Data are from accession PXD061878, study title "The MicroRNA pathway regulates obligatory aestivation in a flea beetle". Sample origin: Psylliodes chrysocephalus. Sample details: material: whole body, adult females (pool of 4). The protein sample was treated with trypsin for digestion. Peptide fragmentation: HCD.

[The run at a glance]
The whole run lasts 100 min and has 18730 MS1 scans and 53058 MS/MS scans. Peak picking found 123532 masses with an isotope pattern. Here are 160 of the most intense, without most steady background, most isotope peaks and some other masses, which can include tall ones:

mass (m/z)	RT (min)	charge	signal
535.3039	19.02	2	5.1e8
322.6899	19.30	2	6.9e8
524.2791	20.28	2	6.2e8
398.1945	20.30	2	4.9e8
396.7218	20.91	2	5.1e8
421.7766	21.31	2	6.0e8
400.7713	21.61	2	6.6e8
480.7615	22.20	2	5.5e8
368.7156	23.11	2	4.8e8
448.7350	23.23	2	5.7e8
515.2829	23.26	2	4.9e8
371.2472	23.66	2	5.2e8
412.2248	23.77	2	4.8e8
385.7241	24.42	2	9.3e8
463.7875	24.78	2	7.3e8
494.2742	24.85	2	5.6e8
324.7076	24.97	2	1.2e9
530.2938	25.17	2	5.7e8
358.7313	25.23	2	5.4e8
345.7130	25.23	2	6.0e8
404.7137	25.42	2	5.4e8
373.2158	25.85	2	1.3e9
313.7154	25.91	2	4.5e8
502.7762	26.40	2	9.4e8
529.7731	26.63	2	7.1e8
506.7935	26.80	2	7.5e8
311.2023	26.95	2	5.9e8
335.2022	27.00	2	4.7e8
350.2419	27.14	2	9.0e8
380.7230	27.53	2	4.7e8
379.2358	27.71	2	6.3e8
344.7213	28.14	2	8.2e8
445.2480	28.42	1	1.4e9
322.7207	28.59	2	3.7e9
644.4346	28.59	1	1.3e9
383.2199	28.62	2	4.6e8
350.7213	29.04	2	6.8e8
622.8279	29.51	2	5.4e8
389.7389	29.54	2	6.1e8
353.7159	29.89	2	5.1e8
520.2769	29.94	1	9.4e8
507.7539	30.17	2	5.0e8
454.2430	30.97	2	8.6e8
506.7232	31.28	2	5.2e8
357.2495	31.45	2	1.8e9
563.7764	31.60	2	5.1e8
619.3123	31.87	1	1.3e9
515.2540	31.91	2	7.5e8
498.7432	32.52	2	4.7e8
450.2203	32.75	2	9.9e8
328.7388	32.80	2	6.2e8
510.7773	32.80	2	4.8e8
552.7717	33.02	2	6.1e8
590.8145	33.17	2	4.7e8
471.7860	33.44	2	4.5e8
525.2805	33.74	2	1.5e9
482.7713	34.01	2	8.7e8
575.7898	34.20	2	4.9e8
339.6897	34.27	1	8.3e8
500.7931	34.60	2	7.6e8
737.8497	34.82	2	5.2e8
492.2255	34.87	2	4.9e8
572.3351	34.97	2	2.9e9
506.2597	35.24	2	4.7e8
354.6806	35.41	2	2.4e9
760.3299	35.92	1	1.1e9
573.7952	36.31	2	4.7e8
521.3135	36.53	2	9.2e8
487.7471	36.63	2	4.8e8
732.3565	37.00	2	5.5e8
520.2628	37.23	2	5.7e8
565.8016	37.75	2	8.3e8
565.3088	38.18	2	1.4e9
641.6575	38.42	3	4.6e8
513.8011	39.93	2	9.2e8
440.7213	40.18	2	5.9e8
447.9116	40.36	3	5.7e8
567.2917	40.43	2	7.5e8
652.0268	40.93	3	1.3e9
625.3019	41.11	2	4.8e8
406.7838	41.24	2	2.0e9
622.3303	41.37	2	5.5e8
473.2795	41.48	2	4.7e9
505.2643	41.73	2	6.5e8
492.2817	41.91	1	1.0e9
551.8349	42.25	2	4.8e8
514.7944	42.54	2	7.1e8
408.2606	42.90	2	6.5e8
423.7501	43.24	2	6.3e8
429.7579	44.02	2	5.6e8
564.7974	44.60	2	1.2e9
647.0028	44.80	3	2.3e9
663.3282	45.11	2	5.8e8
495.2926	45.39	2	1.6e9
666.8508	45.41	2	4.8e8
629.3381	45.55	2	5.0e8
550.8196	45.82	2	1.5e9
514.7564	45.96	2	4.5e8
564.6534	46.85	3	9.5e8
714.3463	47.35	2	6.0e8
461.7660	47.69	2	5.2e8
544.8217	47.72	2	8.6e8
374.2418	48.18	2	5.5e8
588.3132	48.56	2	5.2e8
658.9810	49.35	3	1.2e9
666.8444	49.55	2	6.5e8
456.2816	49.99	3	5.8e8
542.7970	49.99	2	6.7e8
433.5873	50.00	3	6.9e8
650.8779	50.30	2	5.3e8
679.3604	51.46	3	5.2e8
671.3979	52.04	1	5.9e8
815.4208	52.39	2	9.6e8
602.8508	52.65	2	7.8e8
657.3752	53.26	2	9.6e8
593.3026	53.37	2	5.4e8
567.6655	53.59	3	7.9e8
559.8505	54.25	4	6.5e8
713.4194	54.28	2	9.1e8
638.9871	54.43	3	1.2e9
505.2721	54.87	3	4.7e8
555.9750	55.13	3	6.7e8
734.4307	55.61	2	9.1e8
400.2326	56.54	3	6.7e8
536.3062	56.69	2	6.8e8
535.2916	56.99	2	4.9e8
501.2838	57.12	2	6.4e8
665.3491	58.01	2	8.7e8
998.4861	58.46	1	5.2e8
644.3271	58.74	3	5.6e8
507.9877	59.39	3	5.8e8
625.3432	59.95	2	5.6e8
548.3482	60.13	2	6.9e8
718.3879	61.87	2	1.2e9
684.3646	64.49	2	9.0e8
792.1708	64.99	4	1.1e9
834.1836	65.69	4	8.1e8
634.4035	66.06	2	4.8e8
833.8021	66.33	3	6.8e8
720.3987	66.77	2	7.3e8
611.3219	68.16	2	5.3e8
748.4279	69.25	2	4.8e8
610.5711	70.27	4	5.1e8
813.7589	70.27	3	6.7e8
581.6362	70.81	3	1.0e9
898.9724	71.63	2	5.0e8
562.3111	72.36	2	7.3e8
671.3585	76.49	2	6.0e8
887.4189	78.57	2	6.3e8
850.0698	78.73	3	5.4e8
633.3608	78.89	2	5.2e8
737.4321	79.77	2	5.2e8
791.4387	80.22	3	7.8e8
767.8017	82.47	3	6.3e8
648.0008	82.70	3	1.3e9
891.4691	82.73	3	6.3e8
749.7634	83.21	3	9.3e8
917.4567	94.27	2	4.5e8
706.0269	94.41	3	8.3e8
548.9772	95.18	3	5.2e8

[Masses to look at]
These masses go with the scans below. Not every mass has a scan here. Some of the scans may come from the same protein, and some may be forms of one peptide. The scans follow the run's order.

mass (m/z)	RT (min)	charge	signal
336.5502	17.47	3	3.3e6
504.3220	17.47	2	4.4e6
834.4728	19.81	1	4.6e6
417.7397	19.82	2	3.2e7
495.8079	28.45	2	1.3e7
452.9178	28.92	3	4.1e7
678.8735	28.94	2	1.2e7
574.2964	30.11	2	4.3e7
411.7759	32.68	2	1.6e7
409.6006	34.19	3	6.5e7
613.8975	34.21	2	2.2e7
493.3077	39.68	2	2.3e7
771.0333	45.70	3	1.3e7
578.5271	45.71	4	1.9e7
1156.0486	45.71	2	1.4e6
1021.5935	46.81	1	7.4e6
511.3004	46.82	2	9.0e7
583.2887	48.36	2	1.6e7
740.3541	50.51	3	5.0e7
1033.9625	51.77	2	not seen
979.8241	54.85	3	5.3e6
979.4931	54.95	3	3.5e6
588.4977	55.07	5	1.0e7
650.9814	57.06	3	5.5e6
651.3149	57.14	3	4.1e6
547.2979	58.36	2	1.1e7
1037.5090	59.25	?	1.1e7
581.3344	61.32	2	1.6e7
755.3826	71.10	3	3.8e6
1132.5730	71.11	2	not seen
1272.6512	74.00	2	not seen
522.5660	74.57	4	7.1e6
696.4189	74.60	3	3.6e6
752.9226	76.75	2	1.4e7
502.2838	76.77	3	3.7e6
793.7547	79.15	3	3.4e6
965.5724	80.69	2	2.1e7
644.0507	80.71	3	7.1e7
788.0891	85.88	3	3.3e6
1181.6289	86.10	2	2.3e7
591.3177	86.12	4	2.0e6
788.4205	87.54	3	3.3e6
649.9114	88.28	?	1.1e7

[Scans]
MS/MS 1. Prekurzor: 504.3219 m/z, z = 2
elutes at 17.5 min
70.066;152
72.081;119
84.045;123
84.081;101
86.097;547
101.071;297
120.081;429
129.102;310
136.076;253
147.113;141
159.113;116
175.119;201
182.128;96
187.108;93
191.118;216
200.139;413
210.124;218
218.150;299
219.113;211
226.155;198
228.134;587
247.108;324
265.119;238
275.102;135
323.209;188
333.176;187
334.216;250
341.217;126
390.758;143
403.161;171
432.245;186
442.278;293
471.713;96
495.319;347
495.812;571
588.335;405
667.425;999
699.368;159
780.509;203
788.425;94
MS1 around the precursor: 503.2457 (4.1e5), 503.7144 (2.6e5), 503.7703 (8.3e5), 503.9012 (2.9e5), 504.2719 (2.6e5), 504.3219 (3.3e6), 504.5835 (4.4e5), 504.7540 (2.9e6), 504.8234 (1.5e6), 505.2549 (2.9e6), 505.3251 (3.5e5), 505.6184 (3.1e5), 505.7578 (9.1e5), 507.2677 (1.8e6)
Proposed peptide: QVIPKPVAR (confidence 0.95)
Source protein: Uncharacterized protein (PSYICH_LOCUS14928, A0A9P0GMS7)
Fragment assignments: 70.066 is Imm-P; 72.081 is Imm-V; 84.045 is Imm-Q-NH3; 84.081 is Imm-K-NH3; 86.097 is Imm-L/I; 101.071 is a1; 175.119 is y1; 200.139 is a2; 210.124 is b2-H2O; 226.155 is int. PK; 228.134 is b2; 323.209 is b3-H2O; 334.216 is y6++; 341.217 is b3; 390.758 is y7++; 442.278 is y4; 495.319 is parent-H2O++; 495.812 is parent-NH3++; 667.425 is y6; 780.509 is y7

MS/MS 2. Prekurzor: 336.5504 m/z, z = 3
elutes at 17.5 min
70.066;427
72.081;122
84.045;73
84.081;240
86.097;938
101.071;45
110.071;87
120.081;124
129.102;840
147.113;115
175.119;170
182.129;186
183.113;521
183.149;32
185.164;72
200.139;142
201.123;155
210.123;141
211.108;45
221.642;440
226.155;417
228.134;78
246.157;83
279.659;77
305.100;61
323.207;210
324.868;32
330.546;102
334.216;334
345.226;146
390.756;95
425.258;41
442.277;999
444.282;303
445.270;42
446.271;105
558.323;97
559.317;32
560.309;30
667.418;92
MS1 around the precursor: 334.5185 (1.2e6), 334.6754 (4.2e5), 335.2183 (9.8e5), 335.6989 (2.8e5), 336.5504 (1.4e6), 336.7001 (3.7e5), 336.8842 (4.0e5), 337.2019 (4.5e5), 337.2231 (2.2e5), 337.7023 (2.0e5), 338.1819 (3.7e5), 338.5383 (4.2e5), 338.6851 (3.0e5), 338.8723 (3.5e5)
Same neutral mass as scan 1, at another charge and at about the same time. The peaks in common include scan 1's b2, y1, y4, y6, y6++ and y7++.
Proposed peptide: QVIPKPVAR (confidence 0.99)
Source protein: Uncharacterized protein (PSYICH_LOCUS14928, A0A9P0GMS7)
Fragment assignments: 70.066 is Imm-P; 72.081 is Imm-V; 84.045 is Imm-Q-NH3; 84.081 is Imm-K-NH3; 86.097 is Imm-L/I; 101.071 is a1; 175.119 is y1; 200.139 is a2; 210.123 is b2-H2O; 211.108 is b2-NH3; 221.642 is y4++; 226.155 is int. PK; 228.134 is b2; 246.157 is y2; 323.207 is b3-H2O; 330.546 is parent-H2O+++; 334.216 is y6++; 345.226 is y3; 390.756 is y7++; 425.258 is y4-NH3; 442.277 is y4; 667.418 is y6

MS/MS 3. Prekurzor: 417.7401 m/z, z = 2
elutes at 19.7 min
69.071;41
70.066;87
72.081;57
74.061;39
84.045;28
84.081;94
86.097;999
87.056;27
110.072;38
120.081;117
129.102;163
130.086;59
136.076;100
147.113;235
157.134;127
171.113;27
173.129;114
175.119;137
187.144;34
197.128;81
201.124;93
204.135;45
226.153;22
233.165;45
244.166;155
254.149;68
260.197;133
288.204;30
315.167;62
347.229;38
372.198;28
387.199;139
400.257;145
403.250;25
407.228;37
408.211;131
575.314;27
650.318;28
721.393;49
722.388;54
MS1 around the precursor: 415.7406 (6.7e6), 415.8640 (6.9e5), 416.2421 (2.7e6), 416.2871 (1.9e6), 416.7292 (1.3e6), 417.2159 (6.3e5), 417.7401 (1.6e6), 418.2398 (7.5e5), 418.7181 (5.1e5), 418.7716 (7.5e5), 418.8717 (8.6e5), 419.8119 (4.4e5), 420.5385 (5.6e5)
Proposed peptide: ISNIYPK (confidence 0.90)
Source protein: Uncharacterized protein (PSYICH_LOCUS14928, A0A9P0GMS7)
Fragment assignments: 70.066 is Imm-P; 84.081 is Imm-K-NH3; 86.097 is Imm-L/I; 87.056 is Imm-N; 129.102 is y1-H2O; 130.086 is y1-NH3; 136.076 is Imm-Y; 147.113 is y1; 173.129 is a2; 201.124 is b2; 226.153 is y2-H2O; 244.166 is y2; 315.167 is b3; 407.228 is y3; 721.393 is y6

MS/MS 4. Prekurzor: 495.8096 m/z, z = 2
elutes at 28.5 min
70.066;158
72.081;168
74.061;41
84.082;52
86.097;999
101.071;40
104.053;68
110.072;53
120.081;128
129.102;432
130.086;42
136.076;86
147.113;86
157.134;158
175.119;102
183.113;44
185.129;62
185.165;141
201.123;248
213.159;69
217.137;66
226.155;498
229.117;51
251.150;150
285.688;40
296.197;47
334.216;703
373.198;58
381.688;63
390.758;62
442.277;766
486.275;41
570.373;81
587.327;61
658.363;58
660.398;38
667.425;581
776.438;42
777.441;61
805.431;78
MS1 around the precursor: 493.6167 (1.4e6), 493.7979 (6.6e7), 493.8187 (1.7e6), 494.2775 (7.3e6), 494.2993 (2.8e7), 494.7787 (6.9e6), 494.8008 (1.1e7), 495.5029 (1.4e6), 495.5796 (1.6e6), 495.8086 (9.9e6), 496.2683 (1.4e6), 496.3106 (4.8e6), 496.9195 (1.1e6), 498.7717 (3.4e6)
Against scan 1, the neutral mass is about 17.02 Da lighter. Shared peaks include scan 1's y1, y4, y6, y6++ and y7++.
Proposed peptide: [Gln->pyro-Glu]-QVIPKPVAR (confidence 0.95)
Source protein: Uncharacterized protein (PSYICH_LOCUS14928, A0A9P0GMS7)
Fragment assignments: 70.066 is Imm-P; 72.081 is Imm-V; 84.082 is Imm-K-NH3; 86.097 is Imm-L/I; 101.071 is Imm-Q; 175.119 is y1; 183.113 is a2; 185.165 is int. VI-CO; 213.159 is int. VI; 226.155 is int. PK; 285.688 is y5++; 296.197 is a3; 334.216 is y6++; 390.758 is y7++; 442.277 is y4; 570.373 is y5; 667.425 is y6

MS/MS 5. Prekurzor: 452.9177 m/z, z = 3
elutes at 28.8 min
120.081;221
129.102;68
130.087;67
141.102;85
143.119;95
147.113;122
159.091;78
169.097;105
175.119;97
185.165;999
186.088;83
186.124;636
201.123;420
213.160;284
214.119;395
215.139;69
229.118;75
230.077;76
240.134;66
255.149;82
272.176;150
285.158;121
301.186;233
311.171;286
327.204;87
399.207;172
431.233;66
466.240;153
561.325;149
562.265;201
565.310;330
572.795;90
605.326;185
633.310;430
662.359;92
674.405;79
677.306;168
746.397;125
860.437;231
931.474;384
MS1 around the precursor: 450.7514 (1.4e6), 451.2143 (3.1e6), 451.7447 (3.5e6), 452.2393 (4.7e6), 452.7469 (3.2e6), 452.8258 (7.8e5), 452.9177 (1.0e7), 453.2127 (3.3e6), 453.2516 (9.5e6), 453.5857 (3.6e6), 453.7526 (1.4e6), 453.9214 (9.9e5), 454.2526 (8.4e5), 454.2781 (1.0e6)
Proposed peptide: LVNVANIAYHSR (confidence 0.99)
Source protein: Uncharacterized protein (PSYICH_LOCUS14928, A0A9P0GMS7)
Fragment assignments: 175.119 is y1; 185.165 is a2; 186.088 is int. AN; 186.124 is int. VN-CO; 213.160 is b2; 214.119 is int. VN; 285.158 is int. NVA; 327.204 is b3; 399.207 is y3; 466.240 is y8++; 572.795 is y10++; 633.310 is y5; 746.397 is y6; 860.437 is y7; 931.474 is y8

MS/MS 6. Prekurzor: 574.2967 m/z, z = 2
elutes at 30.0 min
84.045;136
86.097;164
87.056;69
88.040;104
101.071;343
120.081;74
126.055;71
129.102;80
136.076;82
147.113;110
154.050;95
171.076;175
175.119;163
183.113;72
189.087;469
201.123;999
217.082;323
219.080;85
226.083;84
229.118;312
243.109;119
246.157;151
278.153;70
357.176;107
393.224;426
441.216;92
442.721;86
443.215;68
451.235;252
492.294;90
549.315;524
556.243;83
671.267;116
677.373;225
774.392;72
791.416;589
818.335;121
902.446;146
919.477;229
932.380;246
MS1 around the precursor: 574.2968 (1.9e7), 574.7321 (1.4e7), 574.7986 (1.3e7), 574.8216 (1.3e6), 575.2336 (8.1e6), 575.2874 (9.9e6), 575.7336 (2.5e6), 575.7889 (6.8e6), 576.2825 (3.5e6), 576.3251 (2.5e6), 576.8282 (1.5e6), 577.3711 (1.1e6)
Proposed peptide: DLQNQGVFAR (confidence 0.99)
Source protein: Uncharacterized protein (PSYICH_LOCUS14928, A0A9P0GMS7)
Fragment assignments: 84.045 is Imm-Q-NH3; 86.097 is Imm-L/I; 87.056 is Imm-N; 88.040 is a1; 101.071 is Imm-Q; 120.081 is Imm-F; 175.119 is y1; 201.123 is a2; 229.118 is b2; 243.109 is int. QN; 246.157 is y2; 357.176 is b3; 393.224 is y3; 492.294 is y4; 549.315 is y5; 677.373 is y6; 774.392 is y7-NH3; 791.416 is y7; 902.446 is b8; 919.477 is y8
Likely co-fragmented peptide: SENFDDYMK [z=2] - 147.113 is y1; 217.082 is b2; 278.153 is y2; 441.216 is y3; 556.243 is y4; 671.267 is y5; 818.335 is y6; 932.380 is y7

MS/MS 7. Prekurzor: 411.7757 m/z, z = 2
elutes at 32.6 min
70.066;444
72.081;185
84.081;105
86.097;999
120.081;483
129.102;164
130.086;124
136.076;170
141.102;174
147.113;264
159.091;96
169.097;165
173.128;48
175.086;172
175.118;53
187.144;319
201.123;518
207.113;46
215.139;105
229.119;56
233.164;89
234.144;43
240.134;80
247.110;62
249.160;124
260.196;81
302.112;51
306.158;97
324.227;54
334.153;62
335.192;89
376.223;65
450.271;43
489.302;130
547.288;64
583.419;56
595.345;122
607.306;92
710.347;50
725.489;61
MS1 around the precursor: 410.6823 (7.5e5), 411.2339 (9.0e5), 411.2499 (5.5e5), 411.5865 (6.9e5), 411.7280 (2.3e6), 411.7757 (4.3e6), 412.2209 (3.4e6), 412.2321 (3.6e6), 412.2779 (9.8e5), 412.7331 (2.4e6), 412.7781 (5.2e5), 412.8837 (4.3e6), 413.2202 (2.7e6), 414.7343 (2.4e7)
Proposed peptide: PAAPLLLK (confidence 0.99)
Source protein: Uncharacterized protein (PSYICH_LOCUS14928, A0A9P0GMS7)
Fragment assignments: 70.066 is Imm-P; 84.081 is Imm-K-NH3; 86.097 is Imm-L/I; 129.102 is y1-H2O; 130.086 is y1-NH3; 141.102 is a2; 147.113 is y1; 169.097 is b2; 240.134 is b3; 260.196 is y2; 324.227 is int. PLL; 450.271 is b5; 583.419 is y5; 725.489 is y7

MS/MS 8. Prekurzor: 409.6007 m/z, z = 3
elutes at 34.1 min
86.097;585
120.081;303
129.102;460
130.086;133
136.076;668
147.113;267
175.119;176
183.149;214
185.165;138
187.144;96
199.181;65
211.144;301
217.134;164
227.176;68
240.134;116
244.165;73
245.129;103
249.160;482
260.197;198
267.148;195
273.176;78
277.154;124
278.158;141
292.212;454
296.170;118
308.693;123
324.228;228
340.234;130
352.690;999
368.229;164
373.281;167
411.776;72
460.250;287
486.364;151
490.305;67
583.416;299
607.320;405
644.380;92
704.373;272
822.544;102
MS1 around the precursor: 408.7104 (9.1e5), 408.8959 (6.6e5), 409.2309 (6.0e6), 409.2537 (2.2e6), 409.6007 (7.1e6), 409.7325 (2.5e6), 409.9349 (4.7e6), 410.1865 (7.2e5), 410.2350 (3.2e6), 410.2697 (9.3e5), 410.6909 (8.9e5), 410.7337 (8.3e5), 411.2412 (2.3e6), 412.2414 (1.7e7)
Relative to scan 7, the neutral mass is about 404.24 Da heavier. Recurring here: scan 7's y1, y2 and y5. Shifted by that mass: that scan's b3 to 644.380 (b6 here).
Proposed peptide: YIKPAAPLLLK (confidence 0.99)
Source protein: Uncharacterized protein (PSYICH_LOCUS14928, A0A9P0GMS7)
Fragment assignments: 86.097 is Imm-L/I; 129.102 is y1-H2O; 130.086 is y1-NH3; 136.076 is Imm-Y; 147.113 is y1; 183.149 is int. PL-CO; 187.144 is y3++; 199.181 is int. LL-CO; 211.144 is int. PL; 227.176 is int. LL; 240.134 is int. PAA; 249.160 is a2; 260.197 is y2; 277.154 is b2; 292.212 is y5++; 324.228 is int. PLL; 368.229 is int. KPAA; 373.281 is y3; 411.776 is y8++; 486.364 is y4; 583.416 is y5; 644.380 is b6; 822.544 is y8

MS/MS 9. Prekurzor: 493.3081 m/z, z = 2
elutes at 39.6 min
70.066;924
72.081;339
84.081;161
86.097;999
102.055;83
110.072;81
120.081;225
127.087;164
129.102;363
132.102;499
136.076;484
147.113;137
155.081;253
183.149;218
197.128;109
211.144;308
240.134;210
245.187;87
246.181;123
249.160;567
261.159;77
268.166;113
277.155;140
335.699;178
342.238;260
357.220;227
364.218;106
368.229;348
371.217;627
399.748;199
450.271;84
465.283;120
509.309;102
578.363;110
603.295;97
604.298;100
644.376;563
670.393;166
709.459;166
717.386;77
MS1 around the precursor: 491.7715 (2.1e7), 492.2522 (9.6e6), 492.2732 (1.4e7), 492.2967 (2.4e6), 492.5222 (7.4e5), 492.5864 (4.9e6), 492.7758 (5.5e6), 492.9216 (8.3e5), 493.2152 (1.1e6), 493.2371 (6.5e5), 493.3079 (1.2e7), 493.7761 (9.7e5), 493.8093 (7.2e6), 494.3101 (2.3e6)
Against scan 8, this peptide measures about 241.18 Da lighter. The peaks in common include scan 8's b2 and b6. Moved by the same mass: that scan's y3 to 132.102 (y1 here), y4 to 245.187 (y2 here), y5 to 342.238 (y3 here).
Proposed peptide: YIKPAAPLL (confidence 0.95)
Source protein: Uncharacterized protein (PSYICH_LOCUS14928, A0A9P0GMS7)
Fragment assignments: 70.066 is Imm-P; 84.081 is Imm-K-NH3; 86.097 is Imm-L/I; 132.102 is y1; 136.076 is Imm-Y; 183.149 is int. PL-CO; 211.144 is int. PL; 240.134 is int. PAA; 245.187 is y2; 249.160 is a2; 277.155 is b2; 342.238 is y3; 368.229 is int. KPAA; 371.217 is b7++; 450.271 is int. PAAPL; 644.376 is b6; 709.459 is y7

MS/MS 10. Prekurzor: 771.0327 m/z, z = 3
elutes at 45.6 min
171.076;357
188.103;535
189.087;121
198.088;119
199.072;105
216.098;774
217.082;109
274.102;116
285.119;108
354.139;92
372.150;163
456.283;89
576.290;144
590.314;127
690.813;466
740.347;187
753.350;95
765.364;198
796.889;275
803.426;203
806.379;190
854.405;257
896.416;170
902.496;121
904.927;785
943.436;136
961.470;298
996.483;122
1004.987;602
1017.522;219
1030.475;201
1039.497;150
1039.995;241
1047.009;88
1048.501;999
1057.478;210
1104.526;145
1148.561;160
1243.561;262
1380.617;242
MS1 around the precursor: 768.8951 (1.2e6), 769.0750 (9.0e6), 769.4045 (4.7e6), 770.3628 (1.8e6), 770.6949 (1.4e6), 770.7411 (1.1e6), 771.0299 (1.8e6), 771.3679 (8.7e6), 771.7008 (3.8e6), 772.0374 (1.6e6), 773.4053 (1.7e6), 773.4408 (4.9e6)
Proposed peptide: NTSSLTDLVHWNHTETWNR (confidence 0.99)
Source protein: Uncharacterized protein (PSYICH_LOCUS14928, A0A9P0GMS7)
Fragment assignments: 171.076 is int. TS-H2O; 188.103 is a2; 189.087 is int. TS; 198.088 is b2-H2O; 199.072 is b2-NH3; 216.098 is b2; 217.082 is int. TD; 285.119 is b3-H2O; 372.150 is b4-H2O; 576.290 is y4; 690.813 is y10++; 740.347 is y11++; 765.364 is parent-NH3+++; 796.889 is y12++; 806.379 is y6; 854.405 is y13++; 896.416 is y14-NH3++; 904.927 is y14++; 943.436 is y7; 961.470 is y15++; 1004.987 is y16++; 1039.497 is y17-H2O++; 1039.995 is y17-NH3++; 1048.501 is y17++; 1057.478 is y8; 1243.561 is y9; 1380.617 is y10

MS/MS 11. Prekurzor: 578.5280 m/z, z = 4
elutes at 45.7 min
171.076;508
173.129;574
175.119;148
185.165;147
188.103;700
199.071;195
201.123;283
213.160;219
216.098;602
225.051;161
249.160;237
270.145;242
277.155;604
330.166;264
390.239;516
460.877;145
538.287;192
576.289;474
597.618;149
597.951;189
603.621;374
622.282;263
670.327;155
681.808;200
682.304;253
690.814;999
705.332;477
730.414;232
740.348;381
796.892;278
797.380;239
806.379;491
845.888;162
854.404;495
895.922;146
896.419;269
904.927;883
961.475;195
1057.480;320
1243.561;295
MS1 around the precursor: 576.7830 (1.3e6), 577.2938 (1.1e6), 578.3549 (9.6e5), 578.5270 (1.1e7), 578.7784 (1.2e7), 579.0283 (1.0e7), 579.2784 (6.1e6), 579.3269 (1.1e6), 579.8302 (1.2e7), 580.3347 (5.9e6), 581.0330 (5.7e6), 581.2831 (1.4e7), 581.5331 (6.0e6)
Same neutral mass as scan 10, in a different charge state and at about the same time. Shared peaks include scan 10's y8, y9, y10++, y11++, y12++, y13++, y14++ and y15++.
Proposed peptide: NTSSLTDLVHWNHTETWNR (confidence 0.99)
Source protein: Uncharacterized protein (PSYICH_LOCUS14928, A0A9P0GMS7)
Fragment assignments: 173.129 is int. SL-CO; 175.119 is y1; 185.165 is int. LV-CO; 188.103 is a2; 199.071 is b2-NH3; 201.123 is int. SL; 213.160 is int. LV; 216.098 is b2; 330.166 is int. LTD; 460.877 is y10+++; 576.289 is y4; 603.621 is y14+++; 622.282 is y9++; 670.327 is y16+++; 681.808 is y10-H2O++; 682.304 is y10-NH3++; 690.814 is y10++; 705.332 is y5; 740.348 is y11++; 796.892 is y12++; 806.379 is y6; 845.888 is y13-NH3++; 854.404 is y13++; 895.922 is y14-H2O++; 896.419 is y14-NH3++; 904.927 is y14++; 961.475 is y15++; 1057.480 is y8; 1243.561 is y9

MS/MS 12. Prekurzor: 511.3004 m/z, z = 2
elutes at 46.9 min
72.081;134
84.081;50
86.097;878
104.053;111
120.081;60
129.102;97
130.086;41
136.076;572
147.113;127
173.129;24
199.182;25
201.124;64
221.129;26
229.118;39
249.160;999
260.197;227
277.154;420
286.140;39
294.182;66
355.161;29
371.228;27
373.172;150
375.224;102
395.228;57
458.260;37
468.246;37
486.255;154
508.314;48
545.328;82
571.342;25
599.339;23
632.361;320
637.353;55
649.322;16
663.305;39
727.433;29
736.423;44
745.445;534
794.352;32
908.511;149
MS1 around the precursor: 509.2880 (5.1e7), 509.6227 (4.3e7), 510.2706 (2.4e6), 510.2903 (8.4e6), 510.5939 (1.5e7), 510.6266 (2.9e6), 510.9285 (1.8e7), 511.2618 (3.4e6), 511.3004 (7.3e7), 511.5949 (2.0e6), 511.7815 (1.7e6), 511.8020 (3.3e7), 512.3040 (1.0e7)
Proposed peptide: IYLSGIDIK (confidence 0.99)
Source protein: Uncharacterized protein (PSYICH_LOCUS14928, A0A9P0GMS7)
Fragment assignments: 84.081 is Imm-K-NH3; 86.097 is Imm-L/I; 129.102 is y1-H2O; 130.086 is y1-NH3; 136.076 is Imm-Y; 147.113 is y1; 173.129 is int. LS-CO; 201.124 is int. LS; 229.118 is int. ID; 249.160 is a2; 260.197 is y2; 277.154 is b2; 286.140 is int. GID; 371.228 is int. LSGI; 373.172 is int. SGID; 375.224 is y3; 545.328 is y5; 632.361 is y6; 727.433 is y7-H2O; 745.445 is y7; 908.511 is y8

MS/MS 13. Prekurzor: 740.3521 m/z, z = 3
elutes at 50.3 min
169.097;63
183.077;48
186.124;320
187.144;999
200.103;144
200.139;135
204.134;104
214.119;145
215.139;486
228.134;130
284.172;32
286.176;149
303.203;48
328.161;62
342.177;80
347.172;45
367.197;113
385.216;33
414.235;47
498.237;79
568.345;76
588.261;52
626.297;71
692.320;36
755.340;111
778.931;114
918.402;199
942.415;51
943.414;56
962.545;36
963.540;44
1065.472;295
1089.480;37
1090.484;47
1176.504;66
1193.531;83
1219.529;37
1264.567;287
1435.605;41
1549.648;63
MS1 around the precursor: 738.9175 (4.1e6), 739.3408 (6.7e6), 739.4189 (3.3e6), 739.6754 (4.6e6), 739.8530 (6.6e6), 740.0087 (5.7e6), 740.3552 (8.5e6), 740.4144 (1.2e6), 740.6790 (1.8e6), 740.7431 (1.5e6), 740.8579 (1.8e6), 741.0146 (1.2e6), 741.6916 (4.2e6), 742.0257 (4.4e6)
Proposed peptide: NVNININSEEFSYC[Carbamidomethyl]FTHK as its M+3 isotope (confidence 0.75) / NVNININ[Deamidated]SEEFSYC[Carbamidomethyl]FTHK as its M+2 isotope (confidence 0.10)
The extra dalton could be deamidation or an isotope peak.
Source protein: Uncharacterized protein (PSYICH_LOCUS14928, A0A9P0GMS7), if the peptide is right
Fragment assignments for the leading candidate: 186.124 is a2; 214.119 is b2; 284.172 is y2; 328.161 is b3; 385.216 is y3; 692.320 is y5; 942.415 is y7; 943.414 is y7 isotope; 1089.480 is y8; 1090.484 is y8 isotope

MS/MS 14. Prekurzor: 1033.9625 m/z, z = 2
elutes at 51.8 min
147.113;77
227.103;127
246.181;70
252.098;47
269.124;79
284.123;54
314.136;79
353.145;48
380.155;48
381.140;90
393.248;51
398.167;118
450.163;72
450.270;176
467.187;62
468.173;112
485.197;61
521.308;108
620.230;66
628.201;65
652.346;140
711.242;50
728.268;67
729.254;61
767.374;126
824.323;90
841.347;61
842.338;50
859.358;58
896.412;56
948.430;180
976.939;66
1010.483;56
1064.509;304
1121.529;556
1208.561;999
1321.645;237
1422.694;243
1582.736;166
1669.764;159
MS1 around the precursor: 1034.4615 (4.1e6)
Proposed peptide: NGPESC[Carbamidomethyl]TISGPAEDMAGFVK (confidence 0.99)
Source protein: Uncharacterized protein (PSYICH_LOCUS14928, A0A9P0GMS7)
Fragment assignments: 147.113 is y1; 227.103 is int. PE; 246.181 is y2; 252.098 is b3-NH3; 269.124 is b3; 284.123 is int. GPE; 314.136 is int. PES; 380.155 is b4-H2O; 381.140 is b4-NH3; 393.248 is y3; 398.167 is b4; 450.270 is y4; 467.187 is b5-H2O; 468.173 is b5-NH3; 485.197 is b5; 521.308 is y5; 628.201 is b6-NH3; 652.346 is y6; 728.268 is b7-H2O; 729.254 is b7-NH3; 767.374 is y7; 841.347 is b8-H2O; 842.338 is b8-NH3; 859.358 is b8; 896.412 is y8; 948.430 is y18++; 976.939 is y19++; 1064.509 is y10; 1121.529 is y11; 1208.561 is y12; 1321.645 is y13; 1422.694 is y14; 1582.736 is y15; 1669.764 is y16

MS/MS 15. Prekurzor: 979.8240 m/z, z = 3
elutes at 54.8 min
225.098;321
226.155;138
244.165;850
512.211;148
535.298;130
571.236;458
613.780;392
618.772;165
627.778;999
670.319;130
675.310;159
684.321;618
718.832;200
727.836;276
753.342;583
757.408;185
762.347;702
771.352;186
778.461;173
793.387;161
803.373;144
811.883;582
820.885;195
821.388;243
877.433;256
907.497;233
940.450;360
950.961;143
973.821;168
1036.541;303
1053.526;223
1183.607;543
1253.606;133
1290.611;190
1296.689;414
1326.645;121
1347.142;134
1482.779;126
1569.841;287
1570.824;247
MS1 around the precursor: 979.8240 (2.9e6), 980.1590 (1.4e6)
Proposed peptide: HSSAEYHTNNLLSSVLFEEGINHIPK as its M+1 isotope (confidence 0.99)
Source protein: Uncharacterized protein (PSYICH_LOCUS14928, A0A9P0GMS7)
Fragment assignments: 225.098 is b2; 226.155 is y2-H2O; 244.165 is y2; 512.211 is b5; 571.236 is b10++; 618.772 is b11-H2O++; 627.778 is b11++; 675.310 is b12-H2O++; 684.321 is b12++; 718.832 is b13-H2O++; 727.836 is b13++; 762.347 is b14-H2O++; 771.352 is b14++; 778.461 is y7; 811.883 is b15-H2O++; 820.885 is b15++; 821.388 is b15++ isotope; 877.433 is b16++; 907.497 is y8; 950.961 is b17++; 973.821 is parent-NH3+++; 1036.541 is y9; 1183.607 is y10; 1290.611 is b23++; 1296.689 is y11; 1347.142 is b24++; 1482.779 is y13; 1569.841 is y14

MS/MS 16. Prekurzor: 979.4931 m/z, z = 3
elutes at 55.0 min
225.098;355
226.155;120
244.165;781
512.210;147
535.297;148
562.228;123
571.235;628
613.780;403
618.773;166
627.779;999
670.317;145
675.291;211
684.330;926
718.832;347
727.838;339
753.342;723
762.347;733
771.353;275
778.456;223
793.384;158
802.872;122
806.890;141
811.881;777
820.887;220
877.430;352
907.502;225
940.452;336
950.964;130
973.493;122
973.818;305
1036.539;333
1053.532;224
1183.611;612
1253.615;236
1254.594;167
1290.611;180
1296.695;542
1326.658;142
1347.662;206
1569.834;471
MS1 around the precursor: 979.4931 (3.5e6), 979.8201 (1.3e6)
Proposed peptide: HSSAEYHTNNLLSSVLFEEGINHIPK (confidence 0.99)
Source protein: Uncharacterized protein (PSYICH_LOCUS14928, A0A9P0GMS7)
Fragment assignments: 225.098 is b2; 226.155 is y2-H2O; 244.165 is y2; 512.210 is b5; 562.228 is b10-H2O++; 571.235 is b10++; 618.773 is b11-H2O++; 627.779 is b11++; 718.832 is b13-H2O++; 727.838 is b13++; 762.347 is b14-H2O++; 771.353 is b14++; 778.456 is y7; 811.881 is b15-H2O++; 820.887 is b15++; 877.430 is b16++; 907.502 is y8; 950.964 is b17++; 973.493 is parent-H2O+++; 973.818 is parent-NH3+++; 1036.539 is y9; 1183.611 is y10; 1290.611 is b23++; 1296.695 is y11; 1569.834 is y14

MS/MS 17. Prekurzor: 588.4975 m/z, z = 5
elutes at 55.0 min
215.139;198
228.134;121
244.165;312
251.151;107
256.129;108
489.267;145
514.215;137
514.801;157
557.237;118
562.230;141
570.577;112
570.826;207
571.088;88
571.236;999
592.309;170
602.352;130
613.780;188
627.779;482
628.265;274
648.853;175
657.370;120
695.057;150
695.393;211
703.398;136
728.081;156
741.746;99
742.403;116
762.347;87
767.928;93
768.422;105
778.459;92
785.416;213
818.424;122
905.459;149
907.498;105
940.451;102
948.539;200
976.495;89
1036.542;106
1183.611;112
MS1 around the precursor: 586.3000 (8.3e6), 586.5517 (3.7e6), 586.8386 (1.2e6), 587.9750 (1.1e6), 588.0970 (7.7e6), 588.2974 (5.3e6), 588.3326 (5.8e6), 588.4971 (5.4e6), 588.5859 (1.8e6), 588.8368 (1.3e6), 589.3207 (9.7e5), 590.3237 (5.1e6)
Proposed peptide: HSSAEYHTNNLLSSVLFEEGINHIPK as its M+2 isotope (confidence 0.90)
Source protein: Uncharacterized protein (PSYICH_LOCUS14928, A0A9P0GMS7)
Fragment assignments: 228.134 is int. NL; 244.165 is y2; 251.151 is int. HI; 514.215 is b9++; 562.230 is b10-H2O++; 571.236 is b10++; 592.309 is y10++; 627.779 is b11++; 648.853 is y11++; 762.347 is b14-H2O++; 778.459 is y7; 785.416 is y14++; 907.498 is y8; 1036.542 is y9; 1183.611 is y10

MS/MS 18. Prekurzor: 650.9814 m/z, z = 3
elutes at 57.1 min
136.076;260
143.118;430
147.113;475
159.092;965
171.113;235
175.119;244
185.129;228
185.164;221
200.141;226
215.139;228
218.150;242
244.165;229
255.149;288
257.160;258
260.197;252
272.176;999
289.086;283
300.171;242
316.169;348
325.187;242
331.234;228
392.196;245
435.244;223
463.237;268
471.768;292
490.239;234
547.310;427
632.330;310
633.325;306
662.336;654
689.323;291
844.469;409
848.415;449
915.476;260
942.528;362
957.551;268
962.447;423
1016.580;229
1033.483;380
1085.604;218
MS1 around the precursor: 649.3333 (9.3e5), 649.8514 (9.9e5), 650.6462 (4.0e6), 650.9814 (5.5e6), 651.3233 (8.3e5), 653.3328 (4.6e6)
Proposed peptide: WISTSNVEANWDTDLAK as its M+1 isotope (confidence 0.99)
Source protein: Uncharacterized protein (PSYICH_LOCUS14928, A0A9P0GMS7)
Fragment assignments: 147.113 is y1; 159.092 is Imm-W; 185.129 is int. LA; 200.141 is y2-H2O; 218.150 is y2; 272.176 is a2; 300.171 is b2; 331.234 is y3; 547.310 is y5; 662.336 is y6; 689.323 is b6; 848.415 is y7

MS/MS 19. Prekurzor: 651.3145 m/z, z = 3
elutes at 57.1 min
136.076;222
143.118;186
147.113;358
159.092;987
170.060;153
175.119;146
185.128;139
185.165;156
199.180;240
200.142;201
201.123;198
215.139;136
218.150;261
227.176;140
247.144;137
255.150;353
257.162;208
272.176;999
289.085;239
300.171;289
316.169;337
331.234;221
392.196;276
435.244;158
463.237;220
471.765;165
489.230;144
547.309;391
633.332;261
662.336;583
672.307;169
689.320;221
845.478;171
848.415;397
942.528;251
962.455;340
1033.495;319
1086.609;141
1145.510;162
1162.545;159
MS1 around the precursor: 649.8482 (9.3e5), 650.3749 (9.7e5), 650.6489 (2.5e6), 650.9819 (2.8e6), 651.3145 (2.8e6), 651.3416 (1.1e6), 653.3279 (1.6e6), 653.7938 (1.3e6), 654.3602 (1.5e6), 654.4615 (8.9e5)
Proposed peptide: WISTSNVEANWDTDLAK as its M+2 isotope (confidence 0.99)
Source protein: Uncharacterized protein (PSYICH_LOCUS14928, A0A9P0GMS7)
Fragment assignments: 147.113 is y1; 159.092 is Imm-W; 185.128 is int. LA; 201.123 is y2-NH3; 218.150 is y2; 272.176 is a2; 300.171 is b2; 331.234 is y3; 547.309 is y5; 662.336 is y6; 689.320 is b6; 848.415 is y7; 962.455 is y8; 1033.495 is y9; 1145.510 is y10-NH3; 1162.545 is y10

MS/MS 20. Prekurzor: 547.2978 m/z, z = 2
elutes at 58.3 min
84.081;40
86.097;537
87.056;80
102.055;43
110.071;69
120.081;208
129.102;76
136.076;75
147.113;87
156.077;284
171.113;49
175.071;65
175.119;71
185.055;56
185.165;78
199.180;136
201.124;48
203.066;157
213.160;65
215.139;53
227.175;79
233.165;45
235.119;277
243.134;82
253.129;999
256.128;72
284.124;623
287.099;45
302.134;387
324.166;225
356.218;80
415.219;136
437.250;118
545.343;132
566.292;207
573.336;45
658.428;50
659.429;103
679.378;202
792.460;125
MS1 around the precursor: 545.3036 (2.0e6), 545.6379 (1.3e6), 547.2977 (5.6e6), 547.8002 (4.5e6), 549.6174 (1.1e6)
Proposed peptide: DSVLIEIAPH (confidence 0.99)
Source protein: Uncharacterized protein (PSYICH_LOCUS14928, A0A9P0GMS7)
Fragment assignments: 86.097 is Imm-L/I; 102.055 is Imm-E; 110.071 is Imm-H; 156.077 is y1; 175.071 is a2; 185.055 is b2-H2O; 185.165 is int. VL-CO; 199.180 is int. LI-CO; 203.066 is b2; 213.160 is int. VL; 215.139 is int. IE-CO; 227.175 is int. LI; 235.119 is y2-H2O; 243.134 is int. IE; 253.129 is y2; 284.124 is b3-H2O; 302.134 is b3; 324.166 is y3; 356.218 is int. LIE; 415.219 is b4; 437.250 is y4; 566.292 is y5; 679.378 is y6; 792.460 is y7

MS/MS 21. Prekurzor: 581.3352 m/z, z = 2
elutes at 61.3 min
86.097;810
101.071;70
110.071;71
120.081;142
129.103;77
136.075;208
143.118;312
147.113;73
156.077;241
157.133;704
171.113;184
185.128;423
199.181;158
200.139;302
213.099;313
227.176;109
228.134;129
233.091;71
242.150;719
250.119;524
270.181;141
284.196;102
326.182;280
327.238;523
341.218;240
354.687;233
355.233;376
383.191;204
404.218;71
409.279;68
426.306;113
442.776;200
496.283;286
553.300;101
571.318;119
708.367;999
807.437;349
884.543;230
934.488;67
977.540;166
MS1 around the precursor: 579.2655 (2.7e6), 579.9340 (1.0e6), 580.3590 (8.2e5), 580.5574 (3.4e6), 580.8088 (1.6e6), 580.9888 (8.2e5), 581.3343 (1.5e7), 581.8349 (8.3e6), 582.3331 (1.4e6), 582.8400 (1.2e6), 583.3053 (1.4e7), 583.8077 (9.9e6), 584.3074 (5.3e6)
Proposed peptide: ALGIVPDGIIGH (confidence 0.99)
Source protein: Uncharacterized protein (PSYICH_LOCUS14928, A0A9P0GMS7)
Fragment assignments: 86.097 is Imm-L/I; 110.071 is Imm-H; 143.118 is int. LG-CO; 156.077 is y1; 157.133 is a2; 171.113 is int. LG; 185.128 is b2; 199.181 is int. II-CO; 213.099 is y2; 227.176 is int. II; 242.150 is b3; 270.181 is int. GIV; 284.196 is int. LGI; 326.182 is y3; 327.238 is a4; 341.218 is int. GIIG; 354.687 is y7++; 355.233 is b4; 383.191 is int. PDGI; 404.218 is y8++; 496.283 is y5; 553.300 is int. PDGIIG; 708.367 is y7; 807.437 is y8; 977.540 is y10

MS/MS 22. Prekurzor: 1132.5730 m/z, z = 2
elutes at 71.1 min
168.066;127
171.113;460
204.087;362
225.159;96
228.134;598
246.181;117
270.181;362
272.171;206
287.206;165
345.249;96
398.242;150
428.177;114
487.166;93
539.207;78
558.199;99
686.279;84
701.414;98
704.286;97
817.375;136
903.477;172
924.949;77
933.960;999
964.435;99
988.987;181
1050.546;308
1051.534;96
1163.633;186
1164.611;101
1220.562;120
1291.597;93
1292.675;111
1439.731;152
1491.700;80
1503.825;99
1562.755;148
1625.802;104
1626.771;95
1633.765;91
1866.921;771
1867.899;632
Proposed peptide: AVVQPGSGEFEIFSDNELVVK (confidence 0.99)
Source protein: Uncharacterized protein (PSYICH_LOCUS14928, A0A9P0GMS7)
Fragment assignments: 171.113 is b2; 228.134 is int. VQ; 246.181 is y2; 270.181 is b3; 345.249 is y3; 398.242 is b4; 428.177 is int. PGSGE; 701.414 is y6; 903.477 is y8; 924.949 is y17-H2O++; 933.960 is y17++; 988.987 is y18-H2O++; 1050.546 is y9; 1163.633 is y10; 1292.675 is y11; 1439.731 is y12; 1625.802 is y14; 1866.921 is y17

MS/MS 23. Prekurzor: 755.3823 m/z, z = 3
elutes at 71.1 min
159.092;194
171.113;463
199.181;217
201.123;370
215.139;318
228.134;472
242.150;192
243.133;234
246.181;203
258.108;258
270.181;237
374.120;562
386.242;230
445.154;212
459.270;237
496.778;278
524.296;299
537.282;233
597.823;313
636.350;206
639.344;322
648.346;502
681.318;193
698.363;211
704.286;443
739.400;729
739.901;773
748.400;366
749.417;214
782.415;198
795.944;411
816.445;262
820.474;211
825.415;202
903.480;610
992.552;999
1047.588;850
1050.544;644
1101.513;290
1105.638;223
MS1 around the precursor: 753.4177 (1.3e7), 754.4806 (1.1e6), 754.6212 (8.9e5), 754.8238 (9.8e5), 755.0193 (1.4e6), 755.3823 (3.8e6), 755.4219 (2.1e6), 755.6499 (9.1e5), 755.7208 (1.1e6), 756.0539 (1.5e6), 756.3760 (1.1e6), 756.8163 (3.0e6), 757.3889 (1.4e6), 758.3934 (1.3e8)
The same neutral mass as scan 22, in a different charge state and at about the same time. Recurring here: scan 22's b2, b3, y2, y8 and y9.
Proposed peptide: AVVQPGSGEFEIFSDNELVVK (confidence 0.90)
Source protein: Uncharacterized protein (PSYICH_LOCUS14928, A0A9P0GMS7)
Fragment assignments: 171.113 is b2; 246.181 is y2; 270.181 is b3; 639.344 is b7; 816.445 is y7; 825.415 is b9; 903.480 is y8; 1050.544 is y9; 1101.513 is b11

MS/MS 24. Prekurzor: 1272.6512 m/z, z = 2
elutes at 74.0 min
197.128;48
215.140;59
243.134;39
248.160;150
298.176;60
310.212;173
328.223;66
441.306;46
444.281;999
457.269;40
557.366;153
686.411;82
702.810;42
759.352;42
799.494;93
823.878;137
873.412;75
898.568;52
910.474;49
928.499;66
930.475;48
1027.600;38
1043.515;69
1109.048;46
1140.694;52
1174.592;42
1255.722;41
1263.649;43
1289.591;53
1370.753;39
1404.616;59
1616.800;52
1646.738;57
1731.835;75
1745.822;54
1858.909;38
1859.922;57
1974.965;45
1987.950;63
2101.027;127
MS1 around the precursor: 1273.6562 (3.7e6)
Proposed peptide: ITIIEDKDDMDDLEVLEIPVTK (confidence 0.99)
Source protein: Uncharacterized protein (PSYICH_LOCUS14928, A0A9P0GMS7)
Fragment assignments: 197.128 is b2-H2O; 215.140 is b2; 243.134 is int. IE; 248.160 is y2; 298.176 is int. PVT; 310.212 is b3-H2O; 328.223 is b3; 441.306 is b4; 444.281 is y4; 457.269 is int. TIIE; 557.366 is y5; 686.411 is y6; 702.810 is b12++; 759.352 is b13++; 799.494 is y7; 823.878 is b14++; 873.412 is b15++; 898.568 is y8; 910.474 is b8-H2O; 928.499 is b8; 930.475 is y16++; 1027.600 is y9; 1043.515 is b9; 1109.048 is y19++; 1140.694 is y10; 1255.722 is y11; 1263.649 is parent-H2O++; 1289.591 is b11; 1370.753 is y12; 1404.616 is b12; 1616.800 is y14; 1646.738 is b14; 1731.835 is y15; 1745.822 is b15; 1858.909 is b16; 1859.922 is y16; 1974.965 is y17; 1987.950 is b17; 2101.027 is b18

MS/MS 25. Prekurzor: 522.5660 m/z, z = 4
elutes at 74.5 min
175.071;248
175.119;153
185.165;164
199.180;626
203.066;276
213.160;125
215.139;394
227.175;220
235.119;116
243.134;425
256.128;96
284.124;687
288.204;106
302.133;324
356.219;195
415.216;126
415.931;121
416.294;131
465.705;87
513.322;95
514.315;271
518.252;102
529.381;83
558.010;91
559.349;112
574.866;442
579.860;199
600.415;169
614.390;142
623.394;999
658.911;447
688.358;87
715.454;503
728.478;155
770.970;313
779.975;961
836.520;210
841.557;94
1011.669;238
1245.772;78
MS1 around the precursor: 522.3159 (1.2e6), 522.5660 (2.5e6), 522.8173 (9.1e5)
Proposed peptide: DSVLIEIAPHGLLQAILKR as its M+1 isotope (confidence 0.99)
Source protein: Uncharacterized protein (PSYICH_LOCUS14928, A0A9P0GMS7)
Fragment assignments: 175.071 is a2; 175.119 is y1; 185.165 is int. VL-CO; 199.180 is int. LI-CO; 203.066 is b2; 213.160 is int. VL; 215.139 is int. IE-CO; 227.175 is int. LI; 235.119 is int. PH; 243.134 is int. IE; 284.124 is b3-H2O; 302.133 is b3; 356.219 is int. LIE; 415.216 is b4; 415.931 is y11+++; 416.294 is y3; 529.381 is y4; 558.010 is y15+++; 574.866 is y10++; 600.415 is y5; 623.394 is y11++; 658.911 is y12++; 715.454 is y13++; 728.478 is y6; 770.970 is y14-H2O++; 779.975 is y14++; 836.520 is y15++; 841.557 is y7; 1011.669 is y9; 1245.772 is y11

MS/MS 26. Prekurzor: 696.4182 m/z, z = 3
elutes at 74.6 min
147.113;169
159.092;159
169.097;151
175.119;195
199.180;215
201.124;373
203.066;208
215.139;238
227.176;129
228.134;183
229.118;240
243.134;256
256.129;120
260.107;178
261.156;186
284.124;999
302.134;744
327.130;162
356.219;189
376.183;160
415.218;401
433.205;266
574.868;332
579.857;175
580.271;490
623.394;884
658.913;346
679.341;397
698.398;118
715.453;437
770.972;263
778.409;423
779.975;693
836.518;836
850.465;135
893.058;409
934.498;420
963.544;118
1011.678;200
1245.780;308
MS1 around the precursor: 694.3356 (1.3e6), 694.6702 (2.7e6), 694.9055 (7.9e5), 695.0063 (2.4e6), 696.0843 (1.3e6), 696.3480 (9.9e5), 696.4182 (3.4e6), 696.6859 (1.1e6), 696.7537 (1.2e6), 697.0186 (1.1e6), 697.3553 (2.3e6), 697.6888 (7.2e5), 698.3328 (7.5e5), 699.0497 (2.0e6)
Proposed peptide: DSVLIEIAPHGLLQAILKR as its M+1 isotope (confidence 0.99)
Source protein: Uncharacterized protein (PSYICH_LOCUS14928, A0A9P0GMS7)
Fragment assignments: 169.097 is int. AP; 175.119 is y1; 199.180 is int. LI-CO; 203.066 is b2; 215.139 is int. IE-CO; 227.176 is int. LI; 243.134 is int. IE; 284.124 is b3-H2O; 302.134 is b3; 356.219 is int. LIE; 415.218 is b4; 574.868 is y10++; 623.394 is y11++; 658.913 is y12++; 715.453 is y13++; 770.972 is y14-H2O++; 779.975 is y14++; 836.518 is y15++; 893.058 is y16++; 1245.780 is y11

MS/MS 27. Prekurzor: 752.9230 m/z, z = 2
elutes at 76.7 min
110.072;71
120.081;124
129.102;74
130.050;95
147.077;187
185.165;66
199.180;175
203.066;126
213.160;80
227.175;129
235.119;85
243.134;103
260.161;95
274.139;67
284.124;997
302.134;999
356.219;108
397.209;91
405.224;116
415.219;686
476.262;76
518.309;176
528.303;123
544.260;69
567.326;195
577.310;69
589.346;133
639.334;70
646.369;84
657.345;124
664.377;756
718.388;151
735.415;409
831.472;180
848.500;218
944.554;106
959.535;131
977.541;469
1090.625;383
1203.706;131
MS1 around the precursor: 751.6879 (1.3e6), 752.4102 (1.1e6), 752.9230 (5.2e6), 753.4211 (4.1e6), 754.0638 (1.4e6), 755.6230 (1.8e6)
Relative to scan 20, the neutral mass is about 411.25 Da heavier. Recurring here: that scan's b2, b3 and b4. Moved by the same mass: scan 20's y1 to 567.326 (y5 here), y2 to 664.377 (y6 here), y3 to 735.415 (y7 here), y4 to 848.500 (y8 here), y5 to 977.541 (y9 here).
Proposed peptide: DSVLIEIAPHGLLQ (confidence 0.99)
Source protein: Uncharacterized protein (PSYICH_LOCUS14928, A0A9P0GMS7)
Fragment assignments: 110.072 is Imm-H; 130.050 is y1-NH3; 147.077 is y1; 185.165 is int. VL-CO; 199.180 is int. LI-CO; 203.066 is b2; 213.160 is int. VL; 227.175 is int. LI; 235.119 is int. PH; 243.134 is y2-NH3; 260.161 is y2; 274.139 is a3; 284.124 is b3-H2O; 302.134 is b3; 356.219 is y3-NH3; 397.209 is b4-H2O; 405.224 is int. PHGL; 415.219 is b4; 518.309 is int. PHGLL; 528.303 is b5; 567.326 is y5; 639.334 is b6-H2O; 657.345 is b6; 664.377 is y6; 718.388 is y7-NH3; 735.415 is y7; 831.472 is y8-NH3; 848.500 is y8; 959.535 is y9-H2O; 977.541 is y9; 1090.625 is y10; 1203.706 is y11

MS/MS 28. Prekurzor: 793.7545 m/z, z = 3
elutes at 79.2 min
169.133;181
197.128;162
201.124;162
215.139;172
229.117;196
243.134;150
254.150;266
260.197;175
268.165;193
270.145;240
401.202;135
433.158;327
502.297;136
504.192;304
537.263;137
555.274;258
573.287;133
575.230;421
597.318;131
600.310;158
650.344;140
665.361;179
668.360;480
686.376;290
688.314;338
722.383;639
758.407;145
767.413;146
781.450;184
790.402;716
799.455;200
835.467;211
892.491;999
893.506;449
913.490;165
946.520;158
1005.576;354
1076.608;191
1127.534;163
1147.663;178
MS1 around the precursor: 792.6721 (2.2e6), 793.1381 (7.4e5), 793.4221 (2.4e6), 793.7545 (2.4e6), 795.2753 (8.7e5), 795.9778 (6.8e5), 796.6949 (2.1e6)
Proposed peptide: ASIEATLIPGMM[Oxidation]AAIGLGYNQIK as its M+1 isotope (confidence 0.50) / ASIEATLIPGM[Oxidation]MAAIGLGYNQIK as its M+1 isotope (confidence 0.40) / ASIEATLIP[Oxidation]GMMAAIGLGYNQIK as its M+1 isotope (confidence 0.05)
Same sequence; the site is what is uncertain.
Source protein: Uncharacterized protein (PSYICH_LOCUS14928, A0A9P0GMS7)
Fragment assignments for the leading candidate: 197.128 is int. TL-H2O; 201.124 is int. SI; 215.139 is int. TL; 243.134 is int. IE; 254.150 is b3-H2O; 260.197 is y2; 268.165 is int. IPG; 401.202 is b4; 433.158 is int. PGMM[Oxidation]; 502.297 is y4; 504.192 is int. PGMM[Oxidation]A; 555.274 is b6-H2O; 573.287 is b6; 575.230 is int. PGMM[Oxidation]AA; 665.361 is y5; 668.360 is b7-H2O; 686.376 is b7; 722.383 is y6; 758.407 is y15-CH4SO++; 781.450 is b8-H2O; 790.402 is y15++; 799.455 is b8; 835.467 is y7; 892.491 is y8; 1005.576 is y9; 1076.608 is y10

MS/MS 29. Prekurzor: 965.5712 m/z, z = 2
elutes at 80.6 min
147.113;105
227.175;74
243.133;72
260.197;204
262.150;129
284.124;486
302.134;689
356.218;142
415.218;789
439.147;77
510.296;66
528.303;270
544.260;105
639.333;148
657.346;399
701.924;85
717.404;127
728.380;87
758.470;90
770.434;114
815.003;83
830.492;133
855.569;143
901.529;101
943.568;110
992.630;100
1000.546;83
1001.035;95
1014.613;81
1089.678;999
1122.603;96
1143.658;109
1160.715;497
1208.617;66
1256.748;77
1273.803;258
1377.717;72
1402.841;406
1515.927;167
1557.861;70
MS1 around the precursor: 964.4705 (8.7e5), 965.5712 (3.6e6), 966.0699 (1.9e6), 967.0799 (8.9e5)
Against scan 27, the neutral mass is about 425.30 Da heavier. Shared peaks include scan 27's b3, b4, b5 and b6. Moved by the same mass: that scan's y5 to 992.630 (y9 here), y6 to 1089.678 (y10 here), y7 to 1160.715 (y11 here), y8 to 1273.803 (y12 here), y9 to 1402.841 (y13 here).
Proposed peptide: DSVLIEIAPHGLLQAILK (confidence 0.99)
Source protein: Uncharacterized protein (PSYICH_LOCUS14928, A0A9P0GMS7)
Fragment assignments: 147.113 is y1; 227.175 is int. LI; 243.133 is int. IE; 260.197 is y2; 284.124 is b3-H2O; 302.134 is b3; 356.218 is int. LIE; 415.218 is b4; 510.296 is b5-H2O; 528.303 is b5; 639.333 is b6-H2O; 657.346 is b6; 701.924 is y13++; 758.470 is y14++; 770.434 is b7; 815.003 is y15++; 855.569 is y8; 992.630 is y9; 1089.678 is y10; 1160.715 is y11; 1273.803 is y12; 1402.841 is y13; 1515.927 is y14; 1557.861 is b15

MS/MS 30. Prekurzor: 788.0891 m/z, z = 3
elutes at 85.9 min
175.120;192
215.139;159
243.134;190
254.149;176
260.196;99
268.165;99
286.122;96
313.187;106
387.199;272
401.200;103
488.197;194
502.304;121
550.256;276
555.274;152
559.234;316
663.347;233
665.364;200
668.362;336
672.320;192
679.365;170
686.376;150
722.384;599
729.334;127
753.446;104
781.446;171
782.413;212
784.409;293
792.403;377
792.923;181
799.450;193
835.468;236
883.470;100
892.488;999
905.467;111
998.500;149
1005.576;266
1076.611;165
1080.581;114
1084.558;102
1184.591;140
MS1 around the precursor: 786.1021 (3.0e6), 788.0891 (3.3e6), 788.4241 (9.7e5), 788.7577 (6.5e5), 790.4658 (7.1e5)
Proposed peptide: ASIEATLIPGMMAAIGLGYNQIK (confidence 0.99)
Source protein: Uncharacterized protein (PSYICH_LOCUS14928, A0A9P0GMS7)
Fragment assignments: 215.139 is int. TL; 243.134 is int. IE; 254.149 is b3-H2O; 260.196 is y2; 268.165 is int. IPG; 286.122 is int. PGM; 313.187 is int. AAIG; 401.200 is b4; 488.197 is int. PGMMA; 502.304 is y4; 555.274 is b6-H2O; 559.234 is int. PGMMAA; 665.364 is y5; 668.362 is b7-H2O; 686.376 is b7; 722.384 is y6; 781.446 is b8-H2O; 782.413 is y15++; 799.450 is b8; 835.468 is y7; 892.488 is y8; 1005.576 is y9; 1076.611 is y10; 1084.558 is b11

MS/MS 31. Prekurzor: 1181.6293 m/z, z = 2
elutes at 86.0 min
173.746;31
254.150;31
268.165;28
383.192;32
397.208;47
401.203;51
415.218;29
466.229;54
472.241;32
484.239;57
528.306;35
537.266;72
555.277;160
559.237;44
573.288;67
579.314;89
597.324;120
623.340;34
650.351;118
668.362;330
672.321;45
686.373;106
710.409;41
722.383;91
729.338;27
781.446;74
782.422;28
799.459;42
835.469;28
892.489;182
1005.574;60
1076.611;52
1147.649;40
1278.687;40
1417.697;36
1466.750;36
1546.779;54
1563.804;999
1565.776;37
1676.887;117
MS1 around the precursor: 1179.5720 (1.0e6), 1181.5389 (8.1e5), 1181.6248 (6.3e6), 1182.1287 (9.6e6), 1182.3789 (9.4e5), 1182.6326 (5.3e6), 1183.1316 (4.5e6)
The same neutral mass as scan 30, at another charge and at about the same time. Recurring here: that scan's b4, b7, b8, y6, y7, y8, y9 and y10.
Proposed peptide: ASIEATLIPGMMAAIGLGYNQIK (confidence 0.99)
Source protein: Uncharacterized protein (PSYICH_LOCUS14928, A0A9P0GMS7)
Fragment assignments: 254.150 is b3-H2O; 268.165 is int. IPG; 383.192 is b4-H2O; 401.203 is b4; 415.218 is int. IEAT; 472.241 is b5; 555.277 is b6-H2O; 559.237 is int. PGMMAA; 573.288 is b6; 668.362 is b7-H2O; 686.373 is b7; 722.383 is y6; 781.446 is b8-H2O; 799.459 is b8; 835.469 is y7; 892.489 is y8; 1005.574 is y9; 1076.611 is y10; 1147.649 is y11; 1278.687 is y12; 1466.750 is y14; 1546.779 is y15-NH3; 1563.804 is y15; 1676.887 is y16

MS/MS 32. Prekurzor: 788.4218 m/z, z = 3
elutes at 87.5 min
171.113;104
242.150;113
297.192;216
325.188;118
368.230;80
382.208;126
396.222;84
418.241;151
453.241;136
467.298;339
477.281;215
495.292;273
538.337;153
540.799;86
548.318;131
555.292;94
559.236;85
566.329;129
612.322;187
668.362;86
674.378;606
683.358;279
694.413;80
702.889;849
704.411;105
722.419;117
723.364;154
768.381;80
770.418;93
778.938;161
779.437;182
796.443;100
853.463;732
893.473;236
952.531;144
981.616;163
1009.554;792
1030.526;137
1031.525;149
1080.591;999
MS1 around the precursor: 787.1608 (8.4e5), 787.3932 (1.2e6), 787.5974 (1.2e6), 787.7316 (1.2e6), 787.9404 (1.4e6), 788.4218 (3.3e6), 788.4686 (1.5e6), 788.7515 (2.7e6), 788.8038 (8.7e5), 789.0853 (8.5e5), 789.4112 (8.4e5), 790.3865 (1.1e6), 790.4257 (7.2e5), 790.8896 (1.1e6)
Proposed peptide: none found

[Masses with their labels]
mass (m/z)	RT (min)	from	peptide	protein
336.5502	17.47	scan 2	QVIPKPVAR	Uncharacterized protein (A0A9P0GMS7)
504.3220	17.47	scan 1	QVIPKPVAR	Uncharacterized protein (A0A9P0GMS7)
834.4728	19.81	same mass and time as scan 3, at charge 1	ISNIYPK	Uncharacterized protein (A0A9P0GMS7)
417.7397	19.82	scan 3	ISNIYPK	Uncharacterized protein (A0A9P0GMS7)
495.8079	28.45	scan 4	[Gln->pyro-Glu]-QVIPKPVAR	Uncharacterized protein (A0A9P0GMS7)
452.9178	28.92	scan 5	LVNVANIAYHSR	Uncharacterized protein (A0A9P0GMS7)
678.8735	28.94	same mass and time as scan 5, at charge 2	LVNVANIAYHSR	Uncharacterized protein (A0A9P0GMS7)
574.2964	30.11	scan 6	DLQNQGVFAR	Uncharacterized protein (A0A9P0GMS7)
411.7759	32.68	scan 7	PAAPLLLK	Uncharacterized protein (A0A9P0GMS7)
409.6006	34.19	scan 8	YIKPAAPLLLK	Uncharacterized protein (A0A9P0GMS7)
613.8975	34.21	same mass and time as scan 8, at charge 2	YIKPAAPLLLK	Uncharacterized protein (A0A9P0GMS7)
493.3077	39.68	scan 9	YIKPAAPLL	Uncharacterized protein (A0A9P0GMS7)
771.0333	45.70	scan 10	NTSSLTDLVHWNHTETWNR	Uncharacterized protein (A0A9P0GMS7)
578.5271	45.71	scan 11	NTSSLTDLVHWNHTETWNR	Uncharacterized protein (A0A9P0GMS7)
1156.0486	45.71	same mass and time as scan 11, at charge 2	NTSSLTDLVHWNHTETWNR	Uncharacterized protein (A0A9P0GMS7)
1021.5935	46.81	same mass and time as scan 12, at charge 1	IYLSGIDIK	Uncharacterized protein (A0A9P0GMS7)
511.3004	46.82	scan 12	IYLSGIDIK	Uncharacterized protein (A0A9P0GMS7)
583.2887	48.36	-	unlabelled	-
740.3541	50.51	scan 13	NVNININSEEFSYC[Carbamidomethyl]FTHK as its M+3 isotope (uncertain)	Uncharacterized protein (A0A9P0GMS7), if the peptide is right
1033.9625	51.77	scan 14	NGPESC[Carbamidomethyl]TISGPAEDMAGFVK	Uncharacterized protein (A0A9P0GMS7)
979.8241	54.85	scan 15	HSSAEYHTNNLLSSVLFEEGINHIPK as its M+1 isotope	Uncharacterized protein (A0A9P0GMS7)
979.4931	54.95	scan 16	HSSAEYHTNNLLSSVLFEEGINHIPK	Uncharacterized protein (A0A9P0GMS7)
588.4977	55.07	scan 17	HSSAEYHTNNLLSSVLFEEGINHIPK as its M+2 isotope	Uncharacterized protein (A0A9P0GMS7)
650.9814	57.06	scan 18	WISTSNVEANWDTDLAK as its M+1 isotope	Uncharacterized protein (A0A9P0GMS7)
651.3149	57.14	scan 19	WISTSNVEANWDTDLAK as its M+2 isotope	Uncharacterized protein (A0A9P0GMS7)
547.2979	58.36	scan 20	DSVLIEIAPH	Uncharacterized protein (A0A9P0GMS7)
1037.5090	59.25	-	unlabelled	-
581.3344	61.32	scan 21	ALGIVPDGIIGH	Uncharacterized protein (A0A9P0GMS7)
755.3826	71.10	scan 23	AVVQPGSGEFEIFSDNELVVK	Uncharacterized protein (A0A9P0GMS7)
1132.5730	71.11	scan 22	AVVQPGSGEFEIFSDNELVVK	Uncharacterized protein (A0A9P0GMS7)
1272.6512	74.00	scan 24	ITIIEDKDDMDDLEVLEIPVTK	Uncharacterized protein (A0A9P0GMS7)
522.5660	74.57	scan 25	DSVLIEIAPHGLLQAILKR as its M+1 isotope	Uncharacterized protein (A0A9P0GMS7)
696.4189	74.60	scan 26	DSVLIEIAPHGLLQAILKR as its M+1 isotope	Uncharacterized protein (A0A9P0GMS7)
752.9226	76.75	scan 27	DSVLIEIAPHGLLQ	Uncharacterized protein (A0A9P0GMS7)
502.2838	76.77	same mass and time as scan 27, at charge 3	DSVLIEIAPHGLLQ	Uncharacterized protein (A0A9P0GMS7)
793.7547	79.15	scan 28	ASIEATLIPGMM[Oxidation]AAIGLGYNQIK as its M+1 isotope (site uncertain)	Uncharacterized protein (A0A9P0GMS7)
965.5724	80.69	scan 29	DSVLIEIAPHGLLQAILK	Uncharacterized protein (A0A9P0GMS7)
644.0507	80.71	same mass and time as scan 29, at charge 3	DSVLIEIAPHGLLQAILK	Uncharacterized protein (A0A9P0GMS7)
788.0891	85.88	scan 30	ASIEATLIPGMMAAIGLGYNQIK	Uncharacterized protein (A0A9P0GMS7)
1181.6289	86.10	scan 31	ASIEATLIPGMMAAIGLGYNQIK	Uncharacterized protein (A0A9P0GMS7)
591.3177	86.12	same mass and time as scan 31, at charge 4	ASIEATLIPGMMAAIGLGYNQIK	Uncharacterized protein (A0A9P0GMS7)
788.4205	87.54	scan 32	unlabelled	-
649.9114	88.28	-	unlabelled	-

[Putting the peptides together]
- Scans 1, 2, 3, 4, 5, 6, 7, 8, 9, 10, 11, 12, 14, 15, 16, 17, 18, 19, 20, 21, 22, 23, 24, 25, 26, 27, 28, 29, 30 and 31: 20 peptides of Uncharacterized protein (PSYICH_LOCUS14928, A0A9P0GMS7). These scans cover residues 564-575, 604-626, 639-691, 695-703, 707-768, 797-812, 820-838, 920-940 and 943-964 of its 2132 residues. Scan 13 may belong here too.